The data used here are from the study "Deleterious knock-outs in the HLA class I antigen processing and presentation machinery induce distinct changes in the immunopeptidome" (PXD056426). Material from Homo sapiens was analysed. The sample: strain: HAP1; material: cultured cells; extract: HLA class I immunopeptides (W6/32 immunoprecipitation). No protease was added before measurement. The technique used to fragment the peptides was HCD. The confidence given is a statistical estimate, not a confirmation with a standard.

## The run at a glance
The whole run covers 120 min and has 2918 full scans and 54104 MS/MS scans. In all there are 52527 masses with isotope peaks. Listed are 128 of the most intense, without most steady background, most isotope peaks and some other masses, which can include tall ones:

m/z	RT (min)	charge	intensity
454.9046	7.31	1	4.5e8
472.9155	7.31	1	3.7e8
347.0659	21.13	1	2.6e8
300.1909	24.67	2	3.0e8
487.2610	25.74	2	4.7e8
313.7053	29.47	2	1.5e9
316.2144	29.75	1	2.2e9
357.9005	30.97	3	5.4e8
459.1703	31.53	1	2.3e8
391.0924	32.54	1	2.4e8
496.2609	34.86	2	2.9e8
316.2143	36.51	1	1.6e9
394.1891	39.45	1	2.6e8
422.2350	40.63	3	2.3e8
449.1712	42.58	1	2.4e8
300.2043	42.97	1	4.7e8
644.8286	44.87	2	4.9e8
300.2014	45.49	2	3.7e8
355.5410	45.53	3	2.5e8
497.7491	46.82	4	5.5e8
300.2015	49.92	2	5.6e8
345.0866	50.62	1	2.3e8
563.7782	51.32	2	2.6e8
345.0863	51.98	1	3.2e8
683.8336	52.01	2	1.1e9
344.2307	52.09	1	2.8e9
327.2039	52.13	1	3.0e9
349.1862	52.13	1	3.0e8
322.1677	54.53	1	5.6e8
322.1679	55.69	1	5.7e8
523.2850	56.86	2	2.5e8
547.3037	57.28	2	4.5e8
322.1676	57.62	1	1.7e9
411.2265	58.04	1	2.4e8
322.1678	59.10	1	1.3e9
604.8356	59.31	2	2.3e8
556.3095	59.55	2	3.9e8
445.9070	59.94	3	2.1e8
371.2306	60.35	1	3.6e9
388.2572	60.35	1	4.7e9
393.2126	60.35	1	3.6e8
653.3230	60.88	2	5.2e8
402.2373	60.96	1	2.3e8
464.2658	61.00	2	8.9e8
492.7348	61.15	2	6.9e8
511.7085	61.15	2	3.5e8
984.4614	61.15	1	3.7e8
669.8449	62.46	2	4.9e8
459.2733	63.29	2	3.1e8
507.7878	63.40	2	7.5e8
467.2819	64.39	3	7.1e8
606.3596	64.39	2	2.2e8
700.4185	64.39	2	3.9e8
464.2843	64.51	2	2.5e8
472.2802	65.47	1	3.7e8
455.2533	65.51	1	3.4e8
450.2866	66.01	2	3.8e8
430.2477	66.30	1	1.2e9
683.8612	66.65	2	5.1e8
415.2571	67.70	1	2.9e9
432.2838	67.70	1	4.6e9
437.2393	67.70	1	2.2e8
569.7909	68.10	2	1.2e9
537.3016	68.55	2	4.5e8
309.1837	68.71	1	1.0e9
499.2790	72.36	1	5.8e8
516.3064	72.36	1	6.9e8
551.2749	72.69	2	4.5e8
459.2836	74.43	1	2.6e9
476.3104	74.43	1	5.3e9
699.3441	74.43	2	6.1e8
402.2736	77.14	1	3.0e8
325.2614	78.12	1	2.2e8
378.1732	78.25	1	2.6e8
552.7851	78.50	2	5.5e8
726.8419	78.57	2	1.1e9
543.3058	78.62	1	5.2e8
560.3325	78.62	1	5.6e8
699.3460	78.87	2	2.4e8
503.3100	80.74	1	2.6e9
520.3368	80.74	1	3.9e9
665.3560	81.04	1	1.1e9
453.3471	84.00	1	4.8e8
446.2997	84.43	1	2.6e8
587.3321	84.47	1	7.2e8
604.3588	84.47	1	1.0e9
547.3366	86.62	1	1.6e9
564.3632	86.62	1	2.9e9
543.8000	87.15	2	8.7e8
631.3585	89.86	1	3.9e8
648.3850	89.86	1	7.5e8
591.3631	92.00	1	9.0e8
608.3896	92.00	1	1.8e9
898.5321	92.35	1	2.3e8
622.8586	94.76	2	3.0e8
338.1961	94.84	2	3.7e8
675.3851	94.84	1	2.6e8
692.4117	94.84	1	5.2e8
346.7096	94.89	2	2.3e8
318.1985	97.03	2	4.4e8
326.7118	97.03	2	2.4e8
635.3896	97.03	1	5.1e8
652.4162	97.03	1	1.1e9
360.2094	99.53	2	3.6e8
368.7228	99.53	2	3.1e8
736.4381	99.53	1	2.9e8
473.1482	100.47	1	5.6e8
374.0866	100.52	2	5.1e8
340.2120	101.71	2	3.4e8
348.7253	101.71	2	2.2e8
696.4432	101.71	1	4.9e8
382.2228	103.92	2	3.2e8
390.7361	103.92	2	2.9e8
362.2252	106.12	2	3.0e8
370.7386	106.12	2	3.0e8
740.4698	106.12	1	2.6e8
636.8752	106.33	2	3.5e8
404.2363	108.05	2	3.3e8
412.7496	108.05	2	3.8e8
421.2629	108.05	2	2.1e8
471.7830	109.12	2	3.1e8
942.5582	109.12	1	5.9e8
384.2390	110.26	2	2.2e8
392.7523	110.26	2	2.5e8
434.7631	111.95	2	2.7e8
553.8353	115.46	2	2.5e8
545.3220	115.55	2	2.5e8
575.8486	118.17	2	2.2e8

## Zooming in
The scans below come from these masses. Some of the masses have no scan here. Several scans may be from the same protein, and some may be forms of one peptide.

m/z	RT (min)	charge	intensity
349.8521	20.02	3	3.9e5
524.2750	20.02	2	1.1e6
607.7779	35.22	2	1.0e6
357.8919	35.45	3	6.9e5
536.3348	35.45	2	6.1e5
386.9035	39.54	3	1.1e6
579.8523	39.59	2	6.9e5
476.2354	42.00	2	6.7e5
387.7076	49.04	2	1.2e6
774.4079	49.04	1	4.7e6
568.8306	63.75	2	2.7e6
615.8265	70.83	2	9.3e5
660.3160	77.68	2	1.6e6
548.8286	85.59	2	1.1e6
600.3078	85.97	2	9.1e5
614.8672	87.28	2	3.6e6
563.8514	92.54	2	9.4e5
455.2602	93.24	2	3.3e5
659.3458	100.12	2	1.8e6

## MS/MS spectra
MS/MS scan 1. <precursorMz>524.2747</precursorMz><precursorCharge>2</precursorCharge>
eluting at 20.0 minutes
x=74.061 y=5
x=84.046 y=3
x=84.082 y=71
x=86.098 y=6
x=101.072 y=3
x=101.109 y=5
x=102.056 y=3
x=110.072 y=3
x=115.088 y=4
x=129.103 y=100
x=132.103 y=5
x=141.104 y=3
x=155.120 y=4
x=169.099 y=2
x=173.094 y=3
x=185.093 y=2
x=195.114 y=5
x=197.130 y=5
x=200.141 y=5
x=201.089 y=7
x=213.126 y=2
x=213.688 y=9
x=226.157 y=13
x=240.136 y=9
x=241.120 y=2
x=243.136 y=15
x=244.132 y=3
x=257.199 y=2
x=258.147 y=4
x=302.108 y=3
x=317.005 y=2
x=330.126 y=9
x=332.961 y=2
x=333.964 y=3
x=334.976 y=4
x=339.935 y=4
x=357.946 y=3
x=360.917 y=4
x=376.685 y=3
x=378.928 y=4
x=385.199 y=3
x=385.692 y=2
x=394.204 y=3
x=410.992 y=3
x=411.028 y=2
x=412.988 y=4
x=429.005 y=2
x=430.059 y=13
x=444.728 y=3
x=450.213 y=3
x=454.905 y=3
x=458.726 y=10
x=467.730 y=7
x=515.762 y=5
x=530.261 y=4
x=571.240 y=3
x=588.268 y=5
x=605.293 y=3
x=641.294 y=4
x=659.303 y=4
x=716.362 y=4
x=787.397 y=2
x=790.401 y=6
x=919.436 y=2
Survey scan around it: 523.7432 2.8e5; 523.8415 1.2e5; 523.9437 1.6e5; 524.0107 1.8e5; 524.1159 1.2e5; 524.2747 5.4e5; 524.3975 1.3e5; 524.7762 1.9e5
Putative peptide: KETNDKAEL (0.99)
Marked peaks: 84.08 K-NH3 immonium; 243.14 y2-H2O; 458.73 b8(2+); 240.14 b2-H2O; 86.10 L/I immonium; 790.40 y7; 132.10 y1; 515.76 p-NH3(2+); 588.27 b5; 101.11 a1; 74.06 T immonium; 258.15 b2; 716.36 b6; 102.06 E immonium; 385.20 b7-H2O(2+); 450.21 b8-NH3(2+); 84.05 E-H2O immonium; 571.24 b5-NH3; 394.20 b7(2+); 241.12 b2-NH3; 385.69 b7-NH3(2+); 787.40 b7

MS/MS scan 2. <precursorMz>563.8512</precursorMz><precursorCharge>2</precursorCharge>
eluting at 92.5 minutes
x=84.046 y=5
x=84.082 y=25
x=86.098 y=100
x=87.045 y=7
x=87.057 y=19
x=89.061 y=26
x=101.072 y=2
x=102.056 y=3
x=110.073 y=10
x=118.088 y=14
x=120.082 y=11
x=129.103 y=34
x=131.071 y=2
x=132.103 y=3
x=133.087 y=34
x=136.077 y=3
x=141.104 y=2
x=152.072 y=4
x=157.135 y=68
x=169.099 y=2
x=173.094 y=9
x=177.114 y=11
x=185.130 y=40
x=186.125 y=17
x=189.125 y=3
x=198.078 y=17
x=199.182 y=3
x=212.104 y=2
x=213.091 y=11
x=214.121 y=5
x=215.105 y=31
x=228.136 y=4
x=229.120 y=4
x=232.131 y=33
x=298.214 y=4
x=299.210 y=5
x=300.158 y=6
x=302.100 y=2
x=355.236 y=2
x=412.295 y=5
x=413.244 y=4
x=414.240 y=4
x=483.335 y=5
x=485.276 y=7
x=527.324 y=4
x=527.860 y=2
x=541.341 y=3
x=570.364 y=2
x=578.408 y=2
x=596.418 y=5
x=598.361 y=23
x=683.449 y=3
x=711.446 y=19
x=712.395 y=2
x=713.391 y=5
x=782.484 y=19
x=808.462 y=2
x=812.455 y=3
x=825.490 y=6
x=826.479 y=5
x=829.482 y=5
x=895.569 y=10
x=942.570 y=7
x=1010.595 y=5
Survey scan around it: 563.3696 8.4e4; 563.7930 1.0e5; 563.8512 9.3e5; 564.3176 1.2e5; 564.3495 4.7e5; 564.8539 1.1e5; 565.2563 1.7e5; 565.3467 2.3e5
Putative peptide: ALLGKLDAINV (0.99)
Marked peaks: 86.10 L/I immonium; 157.14 a2; 185.13 b2; 232.13 y2; 215.11 y2-NH3; 84.08 K-NH3 immonium; 711.45 b7; 782.48 b8; 87.06 N immonium; 186.13 GK internal; 118.09 y1; 895.57 b9; 942.57 y9; 300.16 LDA internal; 829.48 y8; 483.34 b5; 412.30 LLGK internal; 596.42 b6; 299.21 LGK internal; 214.12 y2-H2O; 413.24 LDAI internal; 298.21 b3; 414.24 GKLD internal; 228.14 IN internal; 229.12 LD internal; 812.46 y8-NH3; 683.45 a7; 578.41 b6-H2O; 355.24 b4

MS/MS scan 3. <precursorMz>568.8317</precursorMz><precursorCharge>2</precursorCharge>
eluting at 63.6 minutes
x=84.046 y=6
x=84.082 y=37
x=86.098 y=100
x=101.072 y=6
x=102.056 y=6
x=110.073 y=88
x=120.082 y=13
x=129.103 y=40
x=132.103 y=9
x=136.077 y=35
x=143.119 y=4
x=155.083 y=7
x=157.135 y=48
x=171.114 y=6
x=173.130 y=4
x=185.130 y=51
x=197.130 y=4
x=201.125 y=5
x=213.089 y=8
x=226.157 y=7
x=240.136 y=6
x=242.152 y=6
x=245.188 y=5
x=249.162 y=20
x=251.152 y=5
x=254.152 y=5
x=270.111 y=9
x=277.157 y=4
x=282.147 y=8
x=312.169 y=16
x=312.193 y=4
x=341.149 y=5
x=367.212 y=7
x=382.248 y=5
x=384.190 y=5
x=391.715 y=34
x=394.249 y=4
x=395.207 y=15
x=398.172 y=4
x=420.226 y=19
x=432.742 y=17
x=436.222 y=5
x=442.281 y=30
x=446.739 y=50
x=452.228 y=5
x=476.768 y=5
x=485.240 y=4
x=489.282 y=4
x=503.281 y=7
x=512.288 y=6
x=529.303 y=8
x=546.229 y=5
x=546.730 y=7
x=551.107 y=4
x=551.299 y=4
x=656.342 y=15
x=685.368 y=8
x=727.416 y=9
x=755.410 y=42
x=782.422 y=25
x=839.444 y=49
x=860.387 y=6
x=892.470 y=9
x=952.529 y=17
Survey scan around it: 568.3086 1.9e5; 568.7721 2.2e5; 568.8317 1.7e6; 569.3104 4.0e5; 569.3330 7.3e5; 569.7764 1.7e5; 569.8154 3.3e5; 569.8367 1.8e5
Putative peptide: ALLGPDQPARV (0.99)
Marked peaks: 86.10 L/I immonium; 185.13 b2; 839.44 y8; 157.14 a2; 391.72 y7(2+); 442.28 y4; 782.42 y7; 420.23 y8(2+); 952.53 y9; 270.11 GPD internal; 685.37 y6; 84.05 Q-NH3 immonium; 101.07 Q immonium; 341.15 PDQ internal; 476.77 y9(2+); 398.17 GPDQ internal; 277.16 y5-NH3(2+)

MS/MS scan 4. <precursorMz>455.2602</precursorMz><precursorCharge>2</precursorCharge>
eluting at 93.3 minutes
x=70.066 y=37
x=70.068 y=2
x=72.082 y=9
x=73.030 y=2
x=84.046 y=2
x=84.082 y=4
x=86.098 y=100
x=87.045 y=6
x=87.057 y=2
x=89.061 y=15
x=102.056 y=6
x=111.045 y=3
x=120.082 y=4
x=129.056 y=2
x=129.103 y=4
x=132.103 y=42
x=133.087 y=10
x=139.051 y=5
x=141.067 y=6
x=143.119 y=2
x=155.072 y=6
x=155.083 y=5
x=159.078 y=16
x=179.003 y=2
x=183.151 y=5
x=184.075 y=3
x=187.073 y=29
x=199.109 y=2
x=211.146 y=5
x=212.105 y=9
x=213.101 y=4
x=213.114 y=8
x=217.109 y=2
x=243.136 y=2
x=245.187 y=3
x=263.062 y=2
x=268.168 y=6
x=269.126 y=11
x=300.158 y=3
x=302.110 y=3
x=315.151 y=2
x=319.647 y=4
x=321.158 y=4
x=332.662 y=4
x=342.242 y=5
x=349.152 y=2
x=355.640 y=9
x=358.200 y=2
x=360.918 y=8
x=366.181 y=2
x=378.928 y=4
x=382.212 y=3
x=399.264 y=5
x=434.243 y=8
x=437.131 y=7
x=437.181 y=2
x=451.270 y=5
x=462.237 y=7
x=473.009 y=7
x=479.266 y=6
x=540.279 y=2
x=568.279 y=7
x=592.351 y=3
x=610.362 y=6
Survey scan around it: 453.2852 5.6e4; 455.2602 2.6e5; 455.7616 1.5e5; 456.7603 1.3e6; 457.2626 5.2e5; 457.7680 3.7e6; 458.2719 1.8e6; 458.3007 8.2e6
Putative peptide: GELPNGPLL (0.99)
Marked peaks: 86.10 L/I immonium; 132.10 y1; 70.07 P immonium; 187.07 b2; 159.08 a2; 269.13 PNG internal; 212.11 PN internal; 568.28 b6; 610.36 y6; 268.17 GPL internal; 102.06 E immonium; 479.27 PNGPL internal; 155.08 GP internal; 183.15 LP-CO internal; 211.15 LP internal; 342.24 y3; 399.26 y4; 382.21 LPNG internal; 300.16 b3; 245.19 y2; 366.18 PNGP internal; 84.05 E-H2O immonium; 243.14 EL internal; 87.06 N immonium; 540.28 a6

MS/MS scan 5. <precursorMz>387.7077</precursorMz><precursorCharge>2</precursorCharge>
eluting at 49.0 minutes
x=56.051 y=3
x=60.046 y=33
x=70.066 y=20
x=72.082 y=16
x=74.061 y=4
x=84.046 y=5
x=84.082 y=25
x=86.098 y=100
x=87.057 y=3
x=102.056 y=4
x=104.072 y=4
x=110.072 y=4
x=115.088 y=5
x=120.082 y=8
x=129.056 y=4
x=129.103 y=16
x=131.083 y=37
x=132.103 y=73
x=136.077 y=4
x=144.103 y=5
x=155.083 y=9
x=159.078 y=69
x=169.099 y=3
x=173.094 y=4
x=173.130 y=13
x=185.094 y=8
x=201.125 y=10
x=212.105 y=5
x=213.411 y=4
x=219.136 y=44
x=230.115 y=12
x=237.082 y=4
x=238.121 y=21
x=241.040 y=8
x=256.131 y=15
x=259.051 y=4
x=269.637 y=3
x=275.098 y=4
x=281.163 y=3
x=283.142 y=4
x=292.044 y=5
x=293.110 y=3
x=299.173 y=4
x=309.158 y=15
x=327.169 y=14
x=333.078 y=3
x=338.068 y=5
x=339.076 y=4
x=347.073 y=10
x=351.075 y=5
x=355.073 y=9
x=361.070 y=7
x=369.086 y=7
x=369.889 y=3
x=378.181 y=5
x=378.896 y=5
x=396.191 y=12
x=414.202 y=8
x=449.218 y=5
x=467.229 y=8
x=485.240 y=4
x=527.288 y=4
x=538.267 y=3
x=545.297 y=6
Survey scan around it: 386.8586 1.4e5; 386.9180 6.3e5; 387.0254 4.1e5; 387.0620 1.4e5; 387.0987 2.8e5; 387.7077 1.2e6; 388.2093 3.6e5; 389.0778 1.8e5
Putative peptide: SAAPGTASL (0.99)
Marked peaks: 86.10 L/I immonium; 132.10 y1; 159.08 b2; 219.14 y2; 131.08 a2; 60.05 a1; 238.12 PGT-H2O internal; 70.07 P immonium; 256.13 PGT internal; 309.16 b4-H2O; 327.17 b4; 230.12 b3; 201.13 y2-H2O; 155.08 PG internal; 414.20 PGTAS internal; 467.23 b6-H2O; 545.30 y6; 212.11 b3-H2O; 74.06 T immonium; 527.29 y6-H2O; 485.24 b6; 299.17 a4; 173.09 TA internal; 538.27 b7-H2O; 169.10 AP internal

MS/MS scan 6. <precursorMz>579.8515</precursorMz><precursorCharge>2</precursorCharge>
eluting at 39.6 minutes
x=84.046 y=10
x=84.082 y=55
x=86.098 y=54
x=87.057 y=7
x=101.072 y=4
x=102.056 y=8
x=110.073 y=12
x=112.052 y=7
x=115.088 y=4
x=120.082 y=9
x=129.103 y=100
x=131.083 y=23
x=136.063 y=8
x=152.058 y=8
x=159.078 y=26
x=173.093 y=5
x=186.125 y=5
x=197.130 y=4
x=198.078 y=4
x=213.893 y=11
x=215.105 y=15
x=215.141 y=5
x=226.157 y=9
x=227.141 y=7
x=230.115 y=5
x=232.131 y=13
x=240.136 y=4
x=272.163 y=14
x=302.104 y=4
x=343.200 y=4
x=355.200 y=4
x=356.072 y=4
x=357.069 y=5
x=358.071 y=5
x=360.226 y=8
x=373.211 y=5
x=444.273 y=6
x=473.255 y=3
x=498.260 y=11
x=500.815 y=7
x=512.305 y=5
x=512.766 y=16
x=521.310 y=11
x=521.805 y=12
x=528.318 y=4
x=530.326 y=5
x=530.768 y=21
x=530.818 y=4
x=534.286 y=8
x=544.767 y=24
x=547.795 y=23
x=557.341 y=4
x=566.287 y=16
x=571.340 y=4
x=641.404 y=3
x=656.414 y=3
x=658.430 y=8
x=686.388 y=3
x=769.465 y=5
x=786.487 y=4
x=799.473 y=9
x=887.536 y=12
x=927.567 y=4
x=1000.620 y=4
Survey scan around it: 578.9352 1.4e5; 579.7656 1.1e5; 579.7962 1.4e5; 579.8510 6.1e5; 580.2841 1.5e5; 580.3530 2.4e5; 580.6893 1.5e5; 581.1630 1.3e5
Putative peptide: SALTQKGLKNV (0.99)
Marked peaks: 84.08 K-NH3 immonium; 86.10 L/I immonium; 159.08 b2; 131.08 a2; 215.11 y2-NH3; 272.16 b3; 232.13 y2; 521.81 b10(2+) 13C; 887.54 y8; 521.31 b10(2+); 84.05 Q-NH3 immonium; 799.47 b8; 360.23 y3; 658.43 y6; 87.06 N immonium; 500.82 y9(2+); 444.27 y8(2+); 373.21 b4; 512.31 b10-H2O(2+); 769.47 y7-NH3; 101.07 Q immonium; 1000.62 y9; 355.20 b4-H2O; 927.57 b9; 786.49 y7; 343.20 y3-NH3; 571.34 p-NH3(2+); 686.39 b7; 641.40 y6-NH3

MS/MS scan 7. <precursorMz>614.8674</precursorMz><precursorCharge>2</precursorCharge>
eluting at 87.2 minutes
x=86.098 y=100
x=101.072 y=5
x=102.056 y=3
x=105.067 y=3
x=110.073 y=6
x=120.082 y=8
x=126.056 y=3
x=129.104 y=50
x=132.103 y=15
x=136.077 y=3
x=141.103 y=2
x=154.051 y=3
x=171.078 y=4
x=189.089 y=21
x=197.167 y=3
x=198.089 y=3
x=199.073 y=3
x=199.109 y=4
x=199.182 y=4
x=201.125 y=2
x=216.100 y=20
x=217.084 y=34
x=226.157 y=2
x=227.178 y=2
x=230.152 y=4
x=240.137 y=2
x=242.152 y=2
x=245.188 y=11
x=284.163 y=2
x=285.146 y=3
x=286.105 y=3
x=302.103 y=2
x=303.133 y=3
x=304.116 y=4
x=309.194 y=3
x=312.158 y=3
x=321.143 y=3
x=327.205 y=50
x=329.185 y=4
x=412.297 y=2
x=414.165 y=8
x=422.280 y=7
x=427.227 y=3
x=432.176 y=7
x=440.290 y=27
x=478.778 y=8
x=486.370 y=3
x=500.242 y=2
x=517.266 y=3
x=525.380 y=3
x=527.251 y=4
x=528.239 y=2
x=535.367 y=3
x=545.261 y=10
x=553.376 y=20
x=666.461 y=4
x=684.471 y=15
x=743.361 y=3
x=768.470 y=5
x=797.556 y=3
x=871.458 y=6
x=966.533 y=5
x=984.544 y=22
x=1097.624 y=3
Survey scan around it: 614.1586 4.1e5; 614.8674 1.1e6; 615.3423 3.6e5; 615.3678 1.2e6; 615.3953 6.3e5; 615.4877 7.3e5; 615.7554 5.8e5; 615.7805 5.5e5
Putative peptide: SESQLPTKIIL (0.99)
Marked peaks: 86.10 L/I immonium; 327.21 PTK internal; 217.08 b2; 440.29 LPTK internal; 984.54 b9; 189.09 a2; 216.10 SQ internal; 553.38 PTKII internal; 684.47 y6; 132.10 y1; 245.19 y2; 545.26 b5; 414.17 b4-H2O; 432.18 b4; 871.46 b8; 966.53 b9-H2O; 101.07 Q immonium; 666.46 y6-H2O; 329.19 SQL internal; 527.25 b5-H2O; 199.11 PT internal; 304.12 b3; 230.15 TK internal; 797.56 y7; 102.06 E immonium; 199.07 b2-H2O; 286.11 b3-H2O; 309.19 PTK-H2O internal; 517.27 a5; 198.09 SQ-H2O internal; 1097.62 b10; 427.23 b8-H2O(2+); 743.36 b7; 486.37 y4; 528.24 b5-NH3; 227.18 y2-H2O; 242.15 QL internal

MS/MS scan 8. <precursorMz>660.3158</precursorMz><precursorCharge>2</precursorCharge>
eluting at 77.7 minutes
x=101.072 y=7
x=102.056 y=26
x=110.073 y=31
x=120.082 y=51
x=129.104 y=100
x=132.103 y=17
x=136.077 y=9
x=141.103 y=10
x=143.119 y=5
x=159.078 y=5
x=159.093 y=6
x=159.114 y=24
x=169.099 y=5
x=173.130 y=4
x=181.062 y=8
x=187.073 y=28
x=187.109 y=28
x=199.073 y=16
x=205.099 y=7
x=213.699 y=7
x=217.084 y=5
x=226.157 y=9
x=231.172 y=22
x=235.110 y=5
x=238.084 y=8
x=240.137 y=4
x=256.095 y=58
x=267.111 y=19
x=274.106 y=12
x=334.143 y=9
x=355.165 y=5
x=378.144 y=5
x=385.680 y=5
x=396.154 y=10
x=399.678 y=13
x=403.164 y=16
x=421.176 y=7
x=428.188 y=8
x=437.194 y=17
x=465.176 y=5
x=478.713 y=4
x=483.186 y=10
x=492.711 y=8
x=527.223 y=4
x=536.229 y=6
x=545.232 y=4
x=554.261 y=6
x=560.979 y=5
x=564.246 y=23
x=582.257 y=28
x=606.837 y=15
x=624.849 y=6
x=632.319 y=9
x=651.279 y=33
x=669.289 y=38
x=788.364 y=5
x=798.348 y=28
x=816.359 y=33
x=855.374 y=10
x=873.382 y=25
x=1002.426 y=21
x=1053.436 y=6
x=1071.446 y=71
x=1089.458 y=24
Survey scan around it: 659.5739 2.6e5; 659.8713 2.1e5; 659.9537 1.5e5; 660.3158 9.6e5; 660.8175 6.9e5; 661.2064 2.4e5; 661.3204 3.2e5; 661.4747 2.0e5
Putative peptide: HEESVSFGESVL (0.99)
Marked peaks: 1071.45 b10-H2O; 256.10 GES-H2O internal; 120.08 F immonium; 669.29 b6; 651.28 b6-H2O; 816.36 b7; 110.07 H immonium; 187.11 SV internal; 582.26 b5; 798.35 b7-H2O; 187.07 GE internal; 102.06 E immonium; 873.38 b8; 159.11 SV-CO internal; 1089.46 b10; 564.25 b5-H2O; 231.17 y2; 1002.43 b9; 267.11 b2; 437.19 b8(2+); 132.10 y1; 199.07 ES-H2O internal; 399.68 b7-H2O(2+); 274.11 GES internal; 855.37 b8-H2O; 396.15 b3; 483.19 b4; 334.14 FGE internal; 428.19 b8-H2O(2+); 492.71 b9-H2O(2+); 421.18 SFGE internal; 205.10 FG internal; 554.26 a5; 536.23 b10-H2O(2+); 378.14 b3-H2O; 235.11 SF internal; 169.10 SV-H2O internal; 465.18 b4-H2O; 217.08 ES internal; 159.08 GE-CO internal; 788.36 a7; 545.23 b10(2+)

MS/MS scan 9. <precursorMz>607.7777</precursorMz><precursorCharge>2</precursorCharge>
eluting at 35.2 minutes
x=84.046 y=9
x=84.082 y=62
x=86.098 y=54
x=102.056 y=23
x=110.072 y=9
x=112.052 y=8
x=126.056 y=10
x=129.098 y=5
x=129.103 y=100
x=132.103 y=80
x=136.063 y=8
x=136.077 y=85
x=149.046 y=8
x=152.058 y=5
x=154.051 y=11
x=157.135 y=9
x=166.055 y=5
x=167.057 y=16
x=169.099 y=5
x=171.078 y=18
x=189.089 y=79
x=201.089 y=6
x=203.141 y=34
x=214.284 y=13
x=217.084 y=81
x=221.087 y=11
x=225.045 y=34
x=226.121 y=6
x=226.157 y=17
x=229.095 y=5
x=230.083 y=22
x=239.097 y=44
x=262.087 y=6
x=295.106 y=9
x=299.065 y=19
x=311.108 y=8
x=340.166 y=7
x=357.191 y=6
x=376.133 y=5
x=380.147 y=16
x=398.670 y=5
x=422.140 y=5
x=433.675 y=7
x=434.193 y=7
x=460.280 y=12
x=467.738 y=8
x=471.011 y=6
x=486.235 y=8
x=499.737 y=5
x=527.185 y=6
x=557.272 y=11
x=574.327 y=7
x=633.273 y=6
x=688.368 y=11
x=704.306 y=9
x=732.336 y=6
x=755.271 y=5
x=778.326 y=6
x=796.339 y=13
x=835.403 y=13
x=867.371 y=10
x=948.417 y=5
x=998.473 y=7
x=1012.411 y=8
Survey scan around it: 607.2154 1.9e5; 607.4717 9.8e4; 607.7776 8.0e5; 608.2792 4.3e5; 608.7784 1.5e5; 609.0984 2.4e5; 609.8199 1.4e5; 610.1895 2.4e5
Putative peptide: SEYM(+15.99)NNKEAL (0.99)
Marked peaks: 136.08 Y immonium; 217.08 b2; 132.10 y1; 189.09 a2; 84.08 K-NH3 immonium; 86.10 L/I immonium; 203.14 y2; 102.06 E immonium; 380.15 b3; 835.40 y7; 460.28 y4; 688.37 y6; 84.05 E-H2O immonium; 467.74 y8-CH4SO(2+); 1012.41 b8; 486.24 NNKE internal; 311.11 YM(+15.99) internal; 998.47 y8; 574.33 y5; 433.68 b7-NH3(2+); 262.09 M(+15.99)N internal; 527.19 b4; 201.09 EA internal; 357.19 NNK internal; 948.42 b8-CH4SO; 499.74 y8(2+); 229.10 NN internal; 755.27 b6; 376.13 M(+15.99)NN internal

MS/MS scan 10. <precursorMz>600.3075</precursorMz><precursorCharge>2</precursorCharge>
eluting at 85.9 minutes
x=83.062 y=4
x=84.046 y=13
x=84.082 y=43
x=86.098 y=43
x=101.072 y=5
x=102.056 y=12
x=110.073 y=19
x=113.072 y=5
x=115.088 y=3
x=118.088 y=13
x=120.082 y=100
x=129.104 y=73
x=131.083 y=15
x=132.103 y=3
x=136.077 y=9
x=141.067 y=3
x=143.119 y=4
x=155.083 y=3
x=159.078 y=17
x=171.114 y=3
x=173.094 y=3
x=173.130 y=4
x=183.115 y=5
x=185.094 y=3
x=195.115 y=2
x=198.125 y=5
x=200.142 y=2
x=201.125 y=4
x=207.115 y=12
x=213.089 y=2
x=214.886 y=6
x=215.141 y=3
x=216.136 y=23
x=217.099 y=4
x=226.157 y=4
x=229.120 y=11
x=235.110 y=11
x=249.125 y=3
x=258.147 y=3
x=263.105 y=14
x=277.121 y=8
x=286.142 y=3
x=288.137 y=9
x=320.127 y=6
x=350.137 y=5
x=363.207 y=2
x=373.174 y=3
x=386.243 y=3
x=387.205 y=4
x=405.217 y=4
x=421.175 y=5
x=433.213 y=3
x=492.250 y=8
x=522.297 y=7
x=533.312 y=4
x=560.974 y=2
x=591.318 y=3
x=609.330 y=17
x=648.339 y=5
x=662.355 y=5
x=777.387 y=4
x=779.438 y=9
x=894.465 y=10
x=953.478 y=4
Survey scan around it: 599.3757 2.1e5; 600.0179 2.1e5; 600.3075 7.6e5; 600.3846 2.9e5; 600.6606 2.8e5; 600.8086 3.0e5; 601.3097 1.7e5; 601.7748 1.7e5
Putative peptide: ASFDGISKFEV (0.99)
Marked peaks: 120.08 F immonium; 84.08 K-NH3 immonium; 86.10 L/I immonium; 216.14 SK internal; 609.33 y5; 159.08 b2; 131.08 a2; 263.11 FD internal; 118.09 y1; 84.05 E-H2O immonium; 102.06 E immonium; 207.12 SF-CO internal; 229.12 y2-H2O; 235.11 SF internal; 894.47 y8; 288.14 b3-H2O; 779.44 y7; 277.12 FE internal; 492.25 SKFE internal; 522.30 y4; 320.13 FDG internal; 183.12 IS-H2O internal; 421.18 b4; 350.14 SFD internal; 198.13 SK-H2O internal; 217.10 SF-H2O internal; 201.13 IS internal; 387.21 KFE-H2O internal; 173.13 IS-CO internal; 143.12 GI-CO internal; 953.48 b9; 405.22 KFE internal; 171.11 GI internal; 286.14 DGI internal; 141.07 b2-H2O; 249.13 FE-CO internal; 433.21 FDGI internal; 386.24 GISK internal; 373.17 DGIS internal; 258.15 GIS internal; 363.21 SKF internal

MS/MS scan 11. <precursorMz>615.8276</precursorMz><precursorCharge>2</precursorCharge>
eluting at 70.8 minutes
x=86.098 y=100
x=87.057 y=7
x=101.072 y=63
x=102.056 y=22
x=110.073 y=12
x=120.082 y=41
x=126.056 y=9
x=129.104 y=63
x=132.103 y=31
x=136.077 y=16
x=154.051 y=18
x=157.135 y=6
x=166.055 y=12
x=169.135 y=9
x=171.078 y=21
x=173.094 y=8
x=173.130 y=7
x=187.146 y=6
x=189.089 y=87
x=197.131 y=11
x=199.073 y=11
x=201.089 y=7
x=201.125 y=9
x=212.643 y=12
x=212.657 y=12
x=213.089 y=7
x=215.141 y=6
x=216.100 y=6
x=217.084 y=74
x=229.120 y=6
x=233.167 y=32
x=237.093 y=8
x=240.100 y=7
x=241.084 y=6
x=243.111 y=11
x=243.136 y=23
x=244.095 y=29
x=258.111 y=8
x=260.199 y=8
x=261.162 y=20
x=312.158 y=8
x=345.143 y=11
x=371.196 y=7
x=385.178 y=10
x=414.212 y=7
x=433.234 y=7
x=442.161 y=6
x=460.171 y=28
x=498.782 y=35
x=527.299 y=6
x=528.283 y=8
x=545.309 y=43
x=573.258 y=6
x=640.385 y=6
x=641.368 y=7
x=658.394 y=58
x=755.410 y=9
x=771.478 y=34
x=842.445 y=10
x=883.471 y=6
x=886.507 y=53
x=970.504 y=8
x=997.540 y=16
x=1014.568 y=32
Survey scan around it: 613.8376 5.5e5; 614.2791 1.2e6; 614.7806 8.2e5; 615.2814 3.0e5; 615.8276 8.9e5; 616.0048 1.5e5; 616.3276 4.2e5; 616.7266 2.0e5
Putative peptide: SEQDILRQEL (0.99)
Marked peaks: 86.10 L/I immonium; 189.09 a2; 217.08 b2; 101.07 Q immonium; 658.39 y5; 886.51 y7; 545.31 y4; 498.78 y8-H2O(2+); 771.48 y6; 1014.57 y8; 132.10 y1; 244.10 QD internal; 460.17 b4; 243.14 y2-H2O; 102.06 E immonium; 997.54 y8-NH3; 345.14 b3; 199.07 b2-H2O; 842.45 b7; 201.13 DI-CO internal; 258.11 EQ internal; 528.28 y4-NH3; 970.50 b8; 371.20 y3-H2O; 641.37 y5-NH3; 240.10 EQ-H2O internal; 414.21 RQE internal; 573.26 b5; 442.16 b4-H2O; 229.12 DI internal; 640.39 y5-H2O; 216.10 QD-CO internal; 527.30 y4-H2O

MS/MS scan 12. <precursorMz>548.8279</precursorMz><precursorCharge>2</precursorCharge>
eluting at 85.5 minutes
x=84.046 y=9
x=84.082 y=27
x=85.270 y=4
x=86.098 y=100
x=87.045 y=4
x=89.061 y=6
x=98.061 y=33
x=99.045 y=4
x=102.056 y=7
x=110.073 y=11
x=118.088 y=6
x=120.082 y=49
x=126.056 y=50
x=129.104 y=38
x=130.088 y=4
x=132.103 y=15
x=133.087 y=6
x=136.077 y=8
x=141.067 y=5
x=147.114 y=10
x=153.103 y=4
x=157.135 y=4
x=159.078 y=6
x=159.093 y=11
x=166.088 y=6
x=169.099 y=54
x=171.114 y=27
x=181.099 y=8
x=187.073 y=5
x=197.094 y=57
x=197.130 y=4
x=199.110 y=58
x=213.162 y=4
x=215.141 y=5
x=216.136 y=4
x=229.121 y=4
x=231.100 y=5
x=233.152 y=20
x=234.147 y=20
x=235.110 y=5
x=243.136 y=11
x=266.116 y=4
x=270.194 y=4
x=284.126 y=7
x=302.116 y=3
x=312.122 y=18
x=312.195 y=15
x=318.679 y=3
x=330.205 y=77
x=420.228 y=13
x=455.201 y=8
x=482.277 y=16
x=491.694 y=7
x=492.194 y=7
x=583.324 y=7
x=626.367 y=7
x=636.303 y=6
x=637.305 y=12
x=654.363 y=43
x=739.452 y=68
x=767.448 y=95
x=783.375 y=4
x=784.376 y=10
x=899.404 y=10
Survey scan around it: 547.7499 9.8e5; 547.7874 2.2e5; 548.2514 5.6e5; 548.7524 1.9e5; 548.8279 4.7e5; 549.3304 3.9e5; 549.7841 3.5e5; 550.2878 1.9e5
Putative peptide: RLPDTALPTL (0.99)
Marked peaks: 86.10 L/I immonium; 767.45 b7; 330.21 y3; 739.45 a7; 654.36 b6; 233.15 y2; 482.28 b4; 132.10 y1; 312.20 y3-H2O; 626.37 a6; 583.32 b5; 215.14 y2-H2O; 270.19 b2; 318.68 b6-H2O(2+)

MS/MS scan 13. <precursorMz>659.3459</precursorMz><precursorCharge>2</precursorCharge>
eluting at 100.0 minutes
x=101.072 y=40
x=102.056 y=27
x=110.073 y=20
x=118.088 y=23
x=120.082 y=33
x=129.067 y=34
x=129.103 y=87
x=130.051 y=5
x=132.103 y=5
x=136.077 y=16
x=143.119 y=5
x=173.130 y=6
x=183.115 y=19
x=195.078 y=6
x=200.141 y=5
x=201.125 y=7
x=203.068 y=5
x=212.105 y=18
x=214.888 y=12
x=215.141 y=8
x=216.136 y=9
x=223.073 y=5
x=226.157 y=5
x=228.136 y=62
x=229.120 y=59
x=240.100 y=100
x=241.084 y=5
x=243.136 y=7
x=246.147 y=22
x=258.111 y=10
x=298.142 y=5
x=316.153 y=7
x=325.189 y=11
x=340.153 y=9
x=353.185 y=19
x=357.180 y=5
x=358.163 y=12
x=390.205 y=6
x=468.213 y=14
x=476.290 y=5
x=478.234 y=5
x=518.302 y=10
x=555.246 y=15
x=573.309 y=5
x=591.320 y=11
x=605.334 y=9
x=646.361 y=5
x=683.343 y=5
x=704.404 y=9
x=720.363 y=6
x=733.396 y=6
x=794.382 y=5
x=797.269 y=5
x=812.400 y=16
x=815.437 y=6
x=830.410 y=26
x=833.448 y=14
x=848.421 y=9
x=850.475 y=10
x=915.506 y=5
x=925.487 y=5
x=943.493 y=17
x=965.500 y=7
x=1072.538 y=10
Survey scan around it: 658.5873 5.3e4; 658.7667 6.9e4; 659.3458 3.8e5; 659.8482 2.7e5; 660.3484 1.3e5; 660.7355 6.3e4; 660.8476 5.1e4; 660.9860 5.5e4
Putative peptide: (-17.03)-QQLDSKFLEQV (0.99)
Marked peaks: 240.10 b2; 228.14 y2-H2O; 229.12 y2-NH3; 101.07 Q immonium; 120.08 F immonium; 102.06 E immonium; 830.41 b7; 118.09 y1; 246.15 y2; 353.19 b3; 212.11 a2; 943.49 b8; 812.40 b7-H2O; 555.25 b5; 468.21 b4; 833.45 y7-NH3; 358.16 y3-NH3; 325.19 a3; 258.11 EQ internal; 518.30 KFLE internal; 850.48 y7; 1072.54 b9; 216.14 SK internal; 215.14 LE-CO internal; 316.15 LDS internal; 243.14 LE internal; 965.50 y8; 390.21 FLE internal; 223.07 b2-NH3; 925.49 b8-H2O; 476.29 SKFL internal; 915.51 a8; 357.18 y3-H2O; 478.23 DSKF internal; 298.14 LDS-H2O internal; 683.34 b6; 203.07 DS internal

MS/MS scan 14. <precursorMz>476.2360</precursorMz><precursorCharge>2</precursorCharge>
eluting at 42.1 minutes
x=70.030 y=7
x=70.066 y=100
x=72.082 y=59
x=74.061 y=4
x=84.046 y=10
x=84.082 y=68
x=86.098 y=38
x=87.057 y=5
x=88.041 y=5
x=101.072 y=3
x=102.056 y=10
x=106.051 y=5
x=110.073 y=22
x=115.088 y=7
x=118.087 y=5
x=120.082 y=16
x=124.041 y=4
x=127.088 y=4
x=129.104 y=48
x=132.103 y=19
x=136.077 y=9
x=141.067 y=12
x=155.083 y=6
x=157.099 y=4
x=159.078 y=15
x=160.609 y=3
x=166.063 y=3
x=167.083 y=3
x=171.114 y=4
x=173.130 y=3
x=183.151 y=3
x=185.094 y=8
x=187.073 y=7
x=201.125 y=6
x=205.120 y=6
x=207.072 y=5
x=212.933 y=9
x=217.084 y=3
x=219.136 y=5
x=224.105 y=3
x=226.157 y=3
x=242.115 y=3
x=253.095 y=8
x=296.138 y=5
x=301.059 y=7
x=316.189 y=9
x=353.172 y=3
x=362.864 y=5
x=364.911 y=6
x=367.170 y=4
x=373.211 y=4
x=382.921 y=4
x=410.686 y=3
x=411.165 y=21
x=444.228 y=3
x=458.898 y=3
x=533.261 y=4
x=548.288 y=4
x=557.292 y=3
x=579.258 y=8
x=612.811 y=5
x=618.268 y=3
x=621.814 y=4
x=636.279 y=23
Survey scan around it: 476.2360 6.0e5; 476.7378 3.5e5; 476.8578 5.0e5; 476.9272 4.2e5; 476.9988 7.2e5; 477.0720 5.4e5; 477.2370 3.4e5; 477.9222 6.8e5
Putative peptide: SAHDPAGPSL (0.99)
Marked peaks: 70.07 P immonium; 86.10 L/I immonium; 636.28 b7; 110.07 H immonium; 411.17 b4; 132.10 y1; 159.08 b2; 141.07 b2-H2O; 316.19 y3; 579.26 b6; 253.10 HD internal; 185.09 PS internal; 201.13 y2-H2O; 155.08 GP internal; 296.14 b3; 219.14 y2; 88.04 D immonium; 127.09 GP-CO internal; 157.10 PS-CO internal; 367.17 b8(2+); 373.21 y4; 410.69 b9(2+); 618.27 b7-H2O; 242.12 GPS internal; 167.08 PS-H2O internal; 224.11 GPS-H2O internal

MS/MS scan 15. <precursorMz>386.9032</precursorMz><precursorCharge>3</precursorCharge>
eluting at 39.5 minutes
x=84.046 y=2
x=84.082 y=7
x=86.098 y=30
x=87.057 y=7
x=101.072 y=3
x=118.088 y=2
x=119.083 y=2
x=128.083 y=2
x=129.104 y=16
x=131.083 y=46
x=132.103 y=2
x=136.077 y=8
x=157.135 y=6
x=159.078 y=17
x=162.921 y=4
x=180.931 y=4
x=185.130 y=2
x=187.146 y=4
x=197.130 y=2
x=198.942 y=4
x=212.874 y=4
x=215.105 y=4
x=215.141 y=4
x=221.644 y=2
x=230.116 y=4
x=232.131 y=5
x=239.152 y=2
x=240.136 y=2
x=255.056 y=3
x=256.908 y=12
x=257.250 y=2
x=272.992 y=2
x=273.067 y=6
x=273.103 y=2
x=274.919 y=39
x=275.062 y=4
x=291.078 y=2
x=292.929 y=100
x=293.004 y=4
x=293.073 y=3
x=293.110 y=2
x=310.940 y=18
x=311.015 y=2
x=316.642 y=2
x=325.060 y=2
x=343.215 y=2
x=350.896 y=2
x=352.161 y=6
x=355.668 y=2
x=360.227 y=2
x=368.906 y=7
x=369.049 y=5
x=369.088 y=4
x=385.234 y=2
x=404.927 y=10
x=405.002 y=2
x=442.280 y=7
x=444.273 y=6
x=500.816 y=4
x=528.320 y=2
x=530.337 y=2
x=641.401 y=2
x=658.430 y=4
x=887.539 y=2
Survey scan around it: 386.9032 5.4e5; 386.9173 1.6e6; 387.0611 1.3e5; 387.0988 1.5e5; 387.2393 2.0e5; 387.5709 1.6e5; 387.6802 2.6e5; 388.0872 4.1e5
Same neutral mass as scan 6, at another charge and at about the same time. The peaks in common include that scan's b2, y2, y3, y6, y8, y8(2+) and y9(2+).
Putative peptide: SALTQKGLKNV (0.99)
Marked peaks: 131.08 a2; 86.10 L/I immonium; 159.08 b2; 87.06 N immonium; 84.08 K-NH3 immonium; 444.27 y8(2+); 232.13 y2; 658.43 y6; 215.11 y2-NH3; 500.82 y9(2+); 101.07 Q immonium; 118.09 y1; 84.05 Q-NH3 immonium; 530.34 y5; 641.40 y6-NH3; 360.23 y3; 887.54 y8; 385.23 y7-NH3(2+)

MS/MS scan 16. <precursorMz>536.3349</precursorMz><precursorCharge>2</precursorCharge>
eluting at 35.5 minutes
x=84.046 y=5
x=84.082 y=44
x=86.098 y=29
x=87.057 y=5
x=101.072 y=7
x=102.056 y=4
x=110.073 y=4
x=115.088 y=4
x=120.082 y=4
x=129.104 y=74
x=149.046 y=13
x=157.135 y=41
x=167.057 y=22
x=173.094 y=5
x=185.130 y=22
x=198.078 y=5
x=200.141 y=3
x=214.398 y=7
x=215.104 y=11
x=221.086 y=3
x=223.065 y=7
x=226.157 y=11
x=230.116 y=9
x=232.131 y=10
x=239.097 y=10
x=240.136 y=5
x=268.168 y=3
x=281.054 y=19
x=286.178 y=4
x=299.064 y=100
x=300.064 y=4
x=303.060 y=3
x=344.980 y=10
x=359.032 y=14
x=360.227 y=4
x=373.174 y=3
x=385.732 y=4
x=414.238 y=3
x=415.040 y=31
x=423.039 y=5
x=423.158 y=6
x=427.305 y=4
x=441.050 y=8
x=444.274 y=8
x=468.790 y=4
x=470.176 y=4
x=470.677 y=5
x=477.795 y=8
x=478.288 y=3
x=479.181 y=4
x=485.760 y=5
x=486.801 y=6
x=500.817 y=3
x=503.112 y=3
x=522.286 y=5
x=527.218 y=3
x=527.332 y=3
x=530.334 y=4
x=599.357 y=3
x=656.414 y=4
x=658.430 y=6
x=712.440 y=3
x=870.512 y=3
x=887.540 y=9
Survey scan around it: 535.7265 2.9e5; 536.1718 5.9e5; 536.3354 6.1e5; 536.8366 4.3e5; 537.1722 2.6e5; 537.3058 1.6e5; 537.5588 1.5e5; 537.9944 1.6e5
Compared with scan 15, this peptide measures about 87.03 Da lighter. The peaks in common include that scan's y2, y3, y5, y6, y8, y8(2+) and y9(2+).
Putative peptide: ALTQKGLKNV (0.99)
Marked peaks: 84.08 K-NH3 immonium; 157.14 a2; 86.10 L/I immonium; 185.13 b2; 215.10 y2-NH3; 232.13 y2; 887.54 y8; 477.80 b9(2+); 444.27 y8(2+); 101.07 Q immonium; 658.43 y6; 87.06 N immonium; 84.05 Q-NH3 immonium; 360.23 y3; 530.33 y5; 468.79 b9-H2O(2+); 286.18 b3; 427.31 KGLK internal; 500.82 y9(2+); 712.44 b7; 414.24 b4; 599.36 b6; 268.17 b3-H2O; 527.33 p-H2O(2+); 870.51 y8-NH3

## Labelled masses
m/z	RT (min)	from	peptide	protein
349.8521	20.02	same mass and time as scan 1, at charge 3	KETNDKAEL	IK
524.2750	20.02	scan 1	KETNDKAEL	IK
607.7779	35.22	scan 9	SEYM(+15.99)NNKEAL	IK
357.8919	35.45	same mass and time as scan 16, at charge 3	ALTQKGLKNV	CDC42
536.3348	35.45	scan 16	ALTQKGLKNV	CDC42
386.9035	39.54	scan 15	SALTQKGLKNV	CDC42
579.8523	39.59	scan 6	SALTQKGLKNV	CDC42
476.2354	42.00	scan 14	SAHDPAGPSL	ZNF703
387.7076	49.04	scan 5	SAAPGTASL	CAMK4
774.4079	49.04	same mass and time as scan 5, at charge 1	SAAPGTASL	CAMK4
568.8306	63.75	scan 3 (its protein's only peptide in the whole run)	ALLGPDQPARV	HIVEP2 (rests on one peptide)
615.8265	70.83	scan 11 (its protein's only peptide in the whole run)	SEQDILRQEL	AUTS2 (rests on one peptide)
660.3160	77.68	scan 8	HEESVSFGESVL	HBP1
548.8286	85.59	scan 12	RLPDTALPTL	CORO7
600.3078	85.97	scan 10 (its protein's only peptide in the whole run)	ASFDGISKFEV	PEPD (rests on one peptide)
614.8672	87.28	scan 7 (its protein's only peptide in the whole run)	SESQLPTKIIL	VCPIP1 (rests on one peptide)
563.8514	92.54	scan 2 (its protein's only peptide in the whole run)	ALLGKLDAINV	RABGGTB (rests on one peptide)
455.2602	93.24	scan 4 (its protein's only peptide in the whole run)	GELPNGPLL	TULP4 (rests on one peptide)
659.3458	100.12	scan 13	(-17.03)-QQLDSKFLEQV	STAT1

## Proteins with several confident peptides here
- Scans 1 and 9: 2 peptides of Protein Red (IK, Q13123). These scans cover residues 490-499 and 520-528 of its 557 residues.
- Scans 6, 15 and 16: 2 peptides of Cell division control protein 42 homolog (CDC42, P60953). These scans cover residues 158-168 of its 191 residues.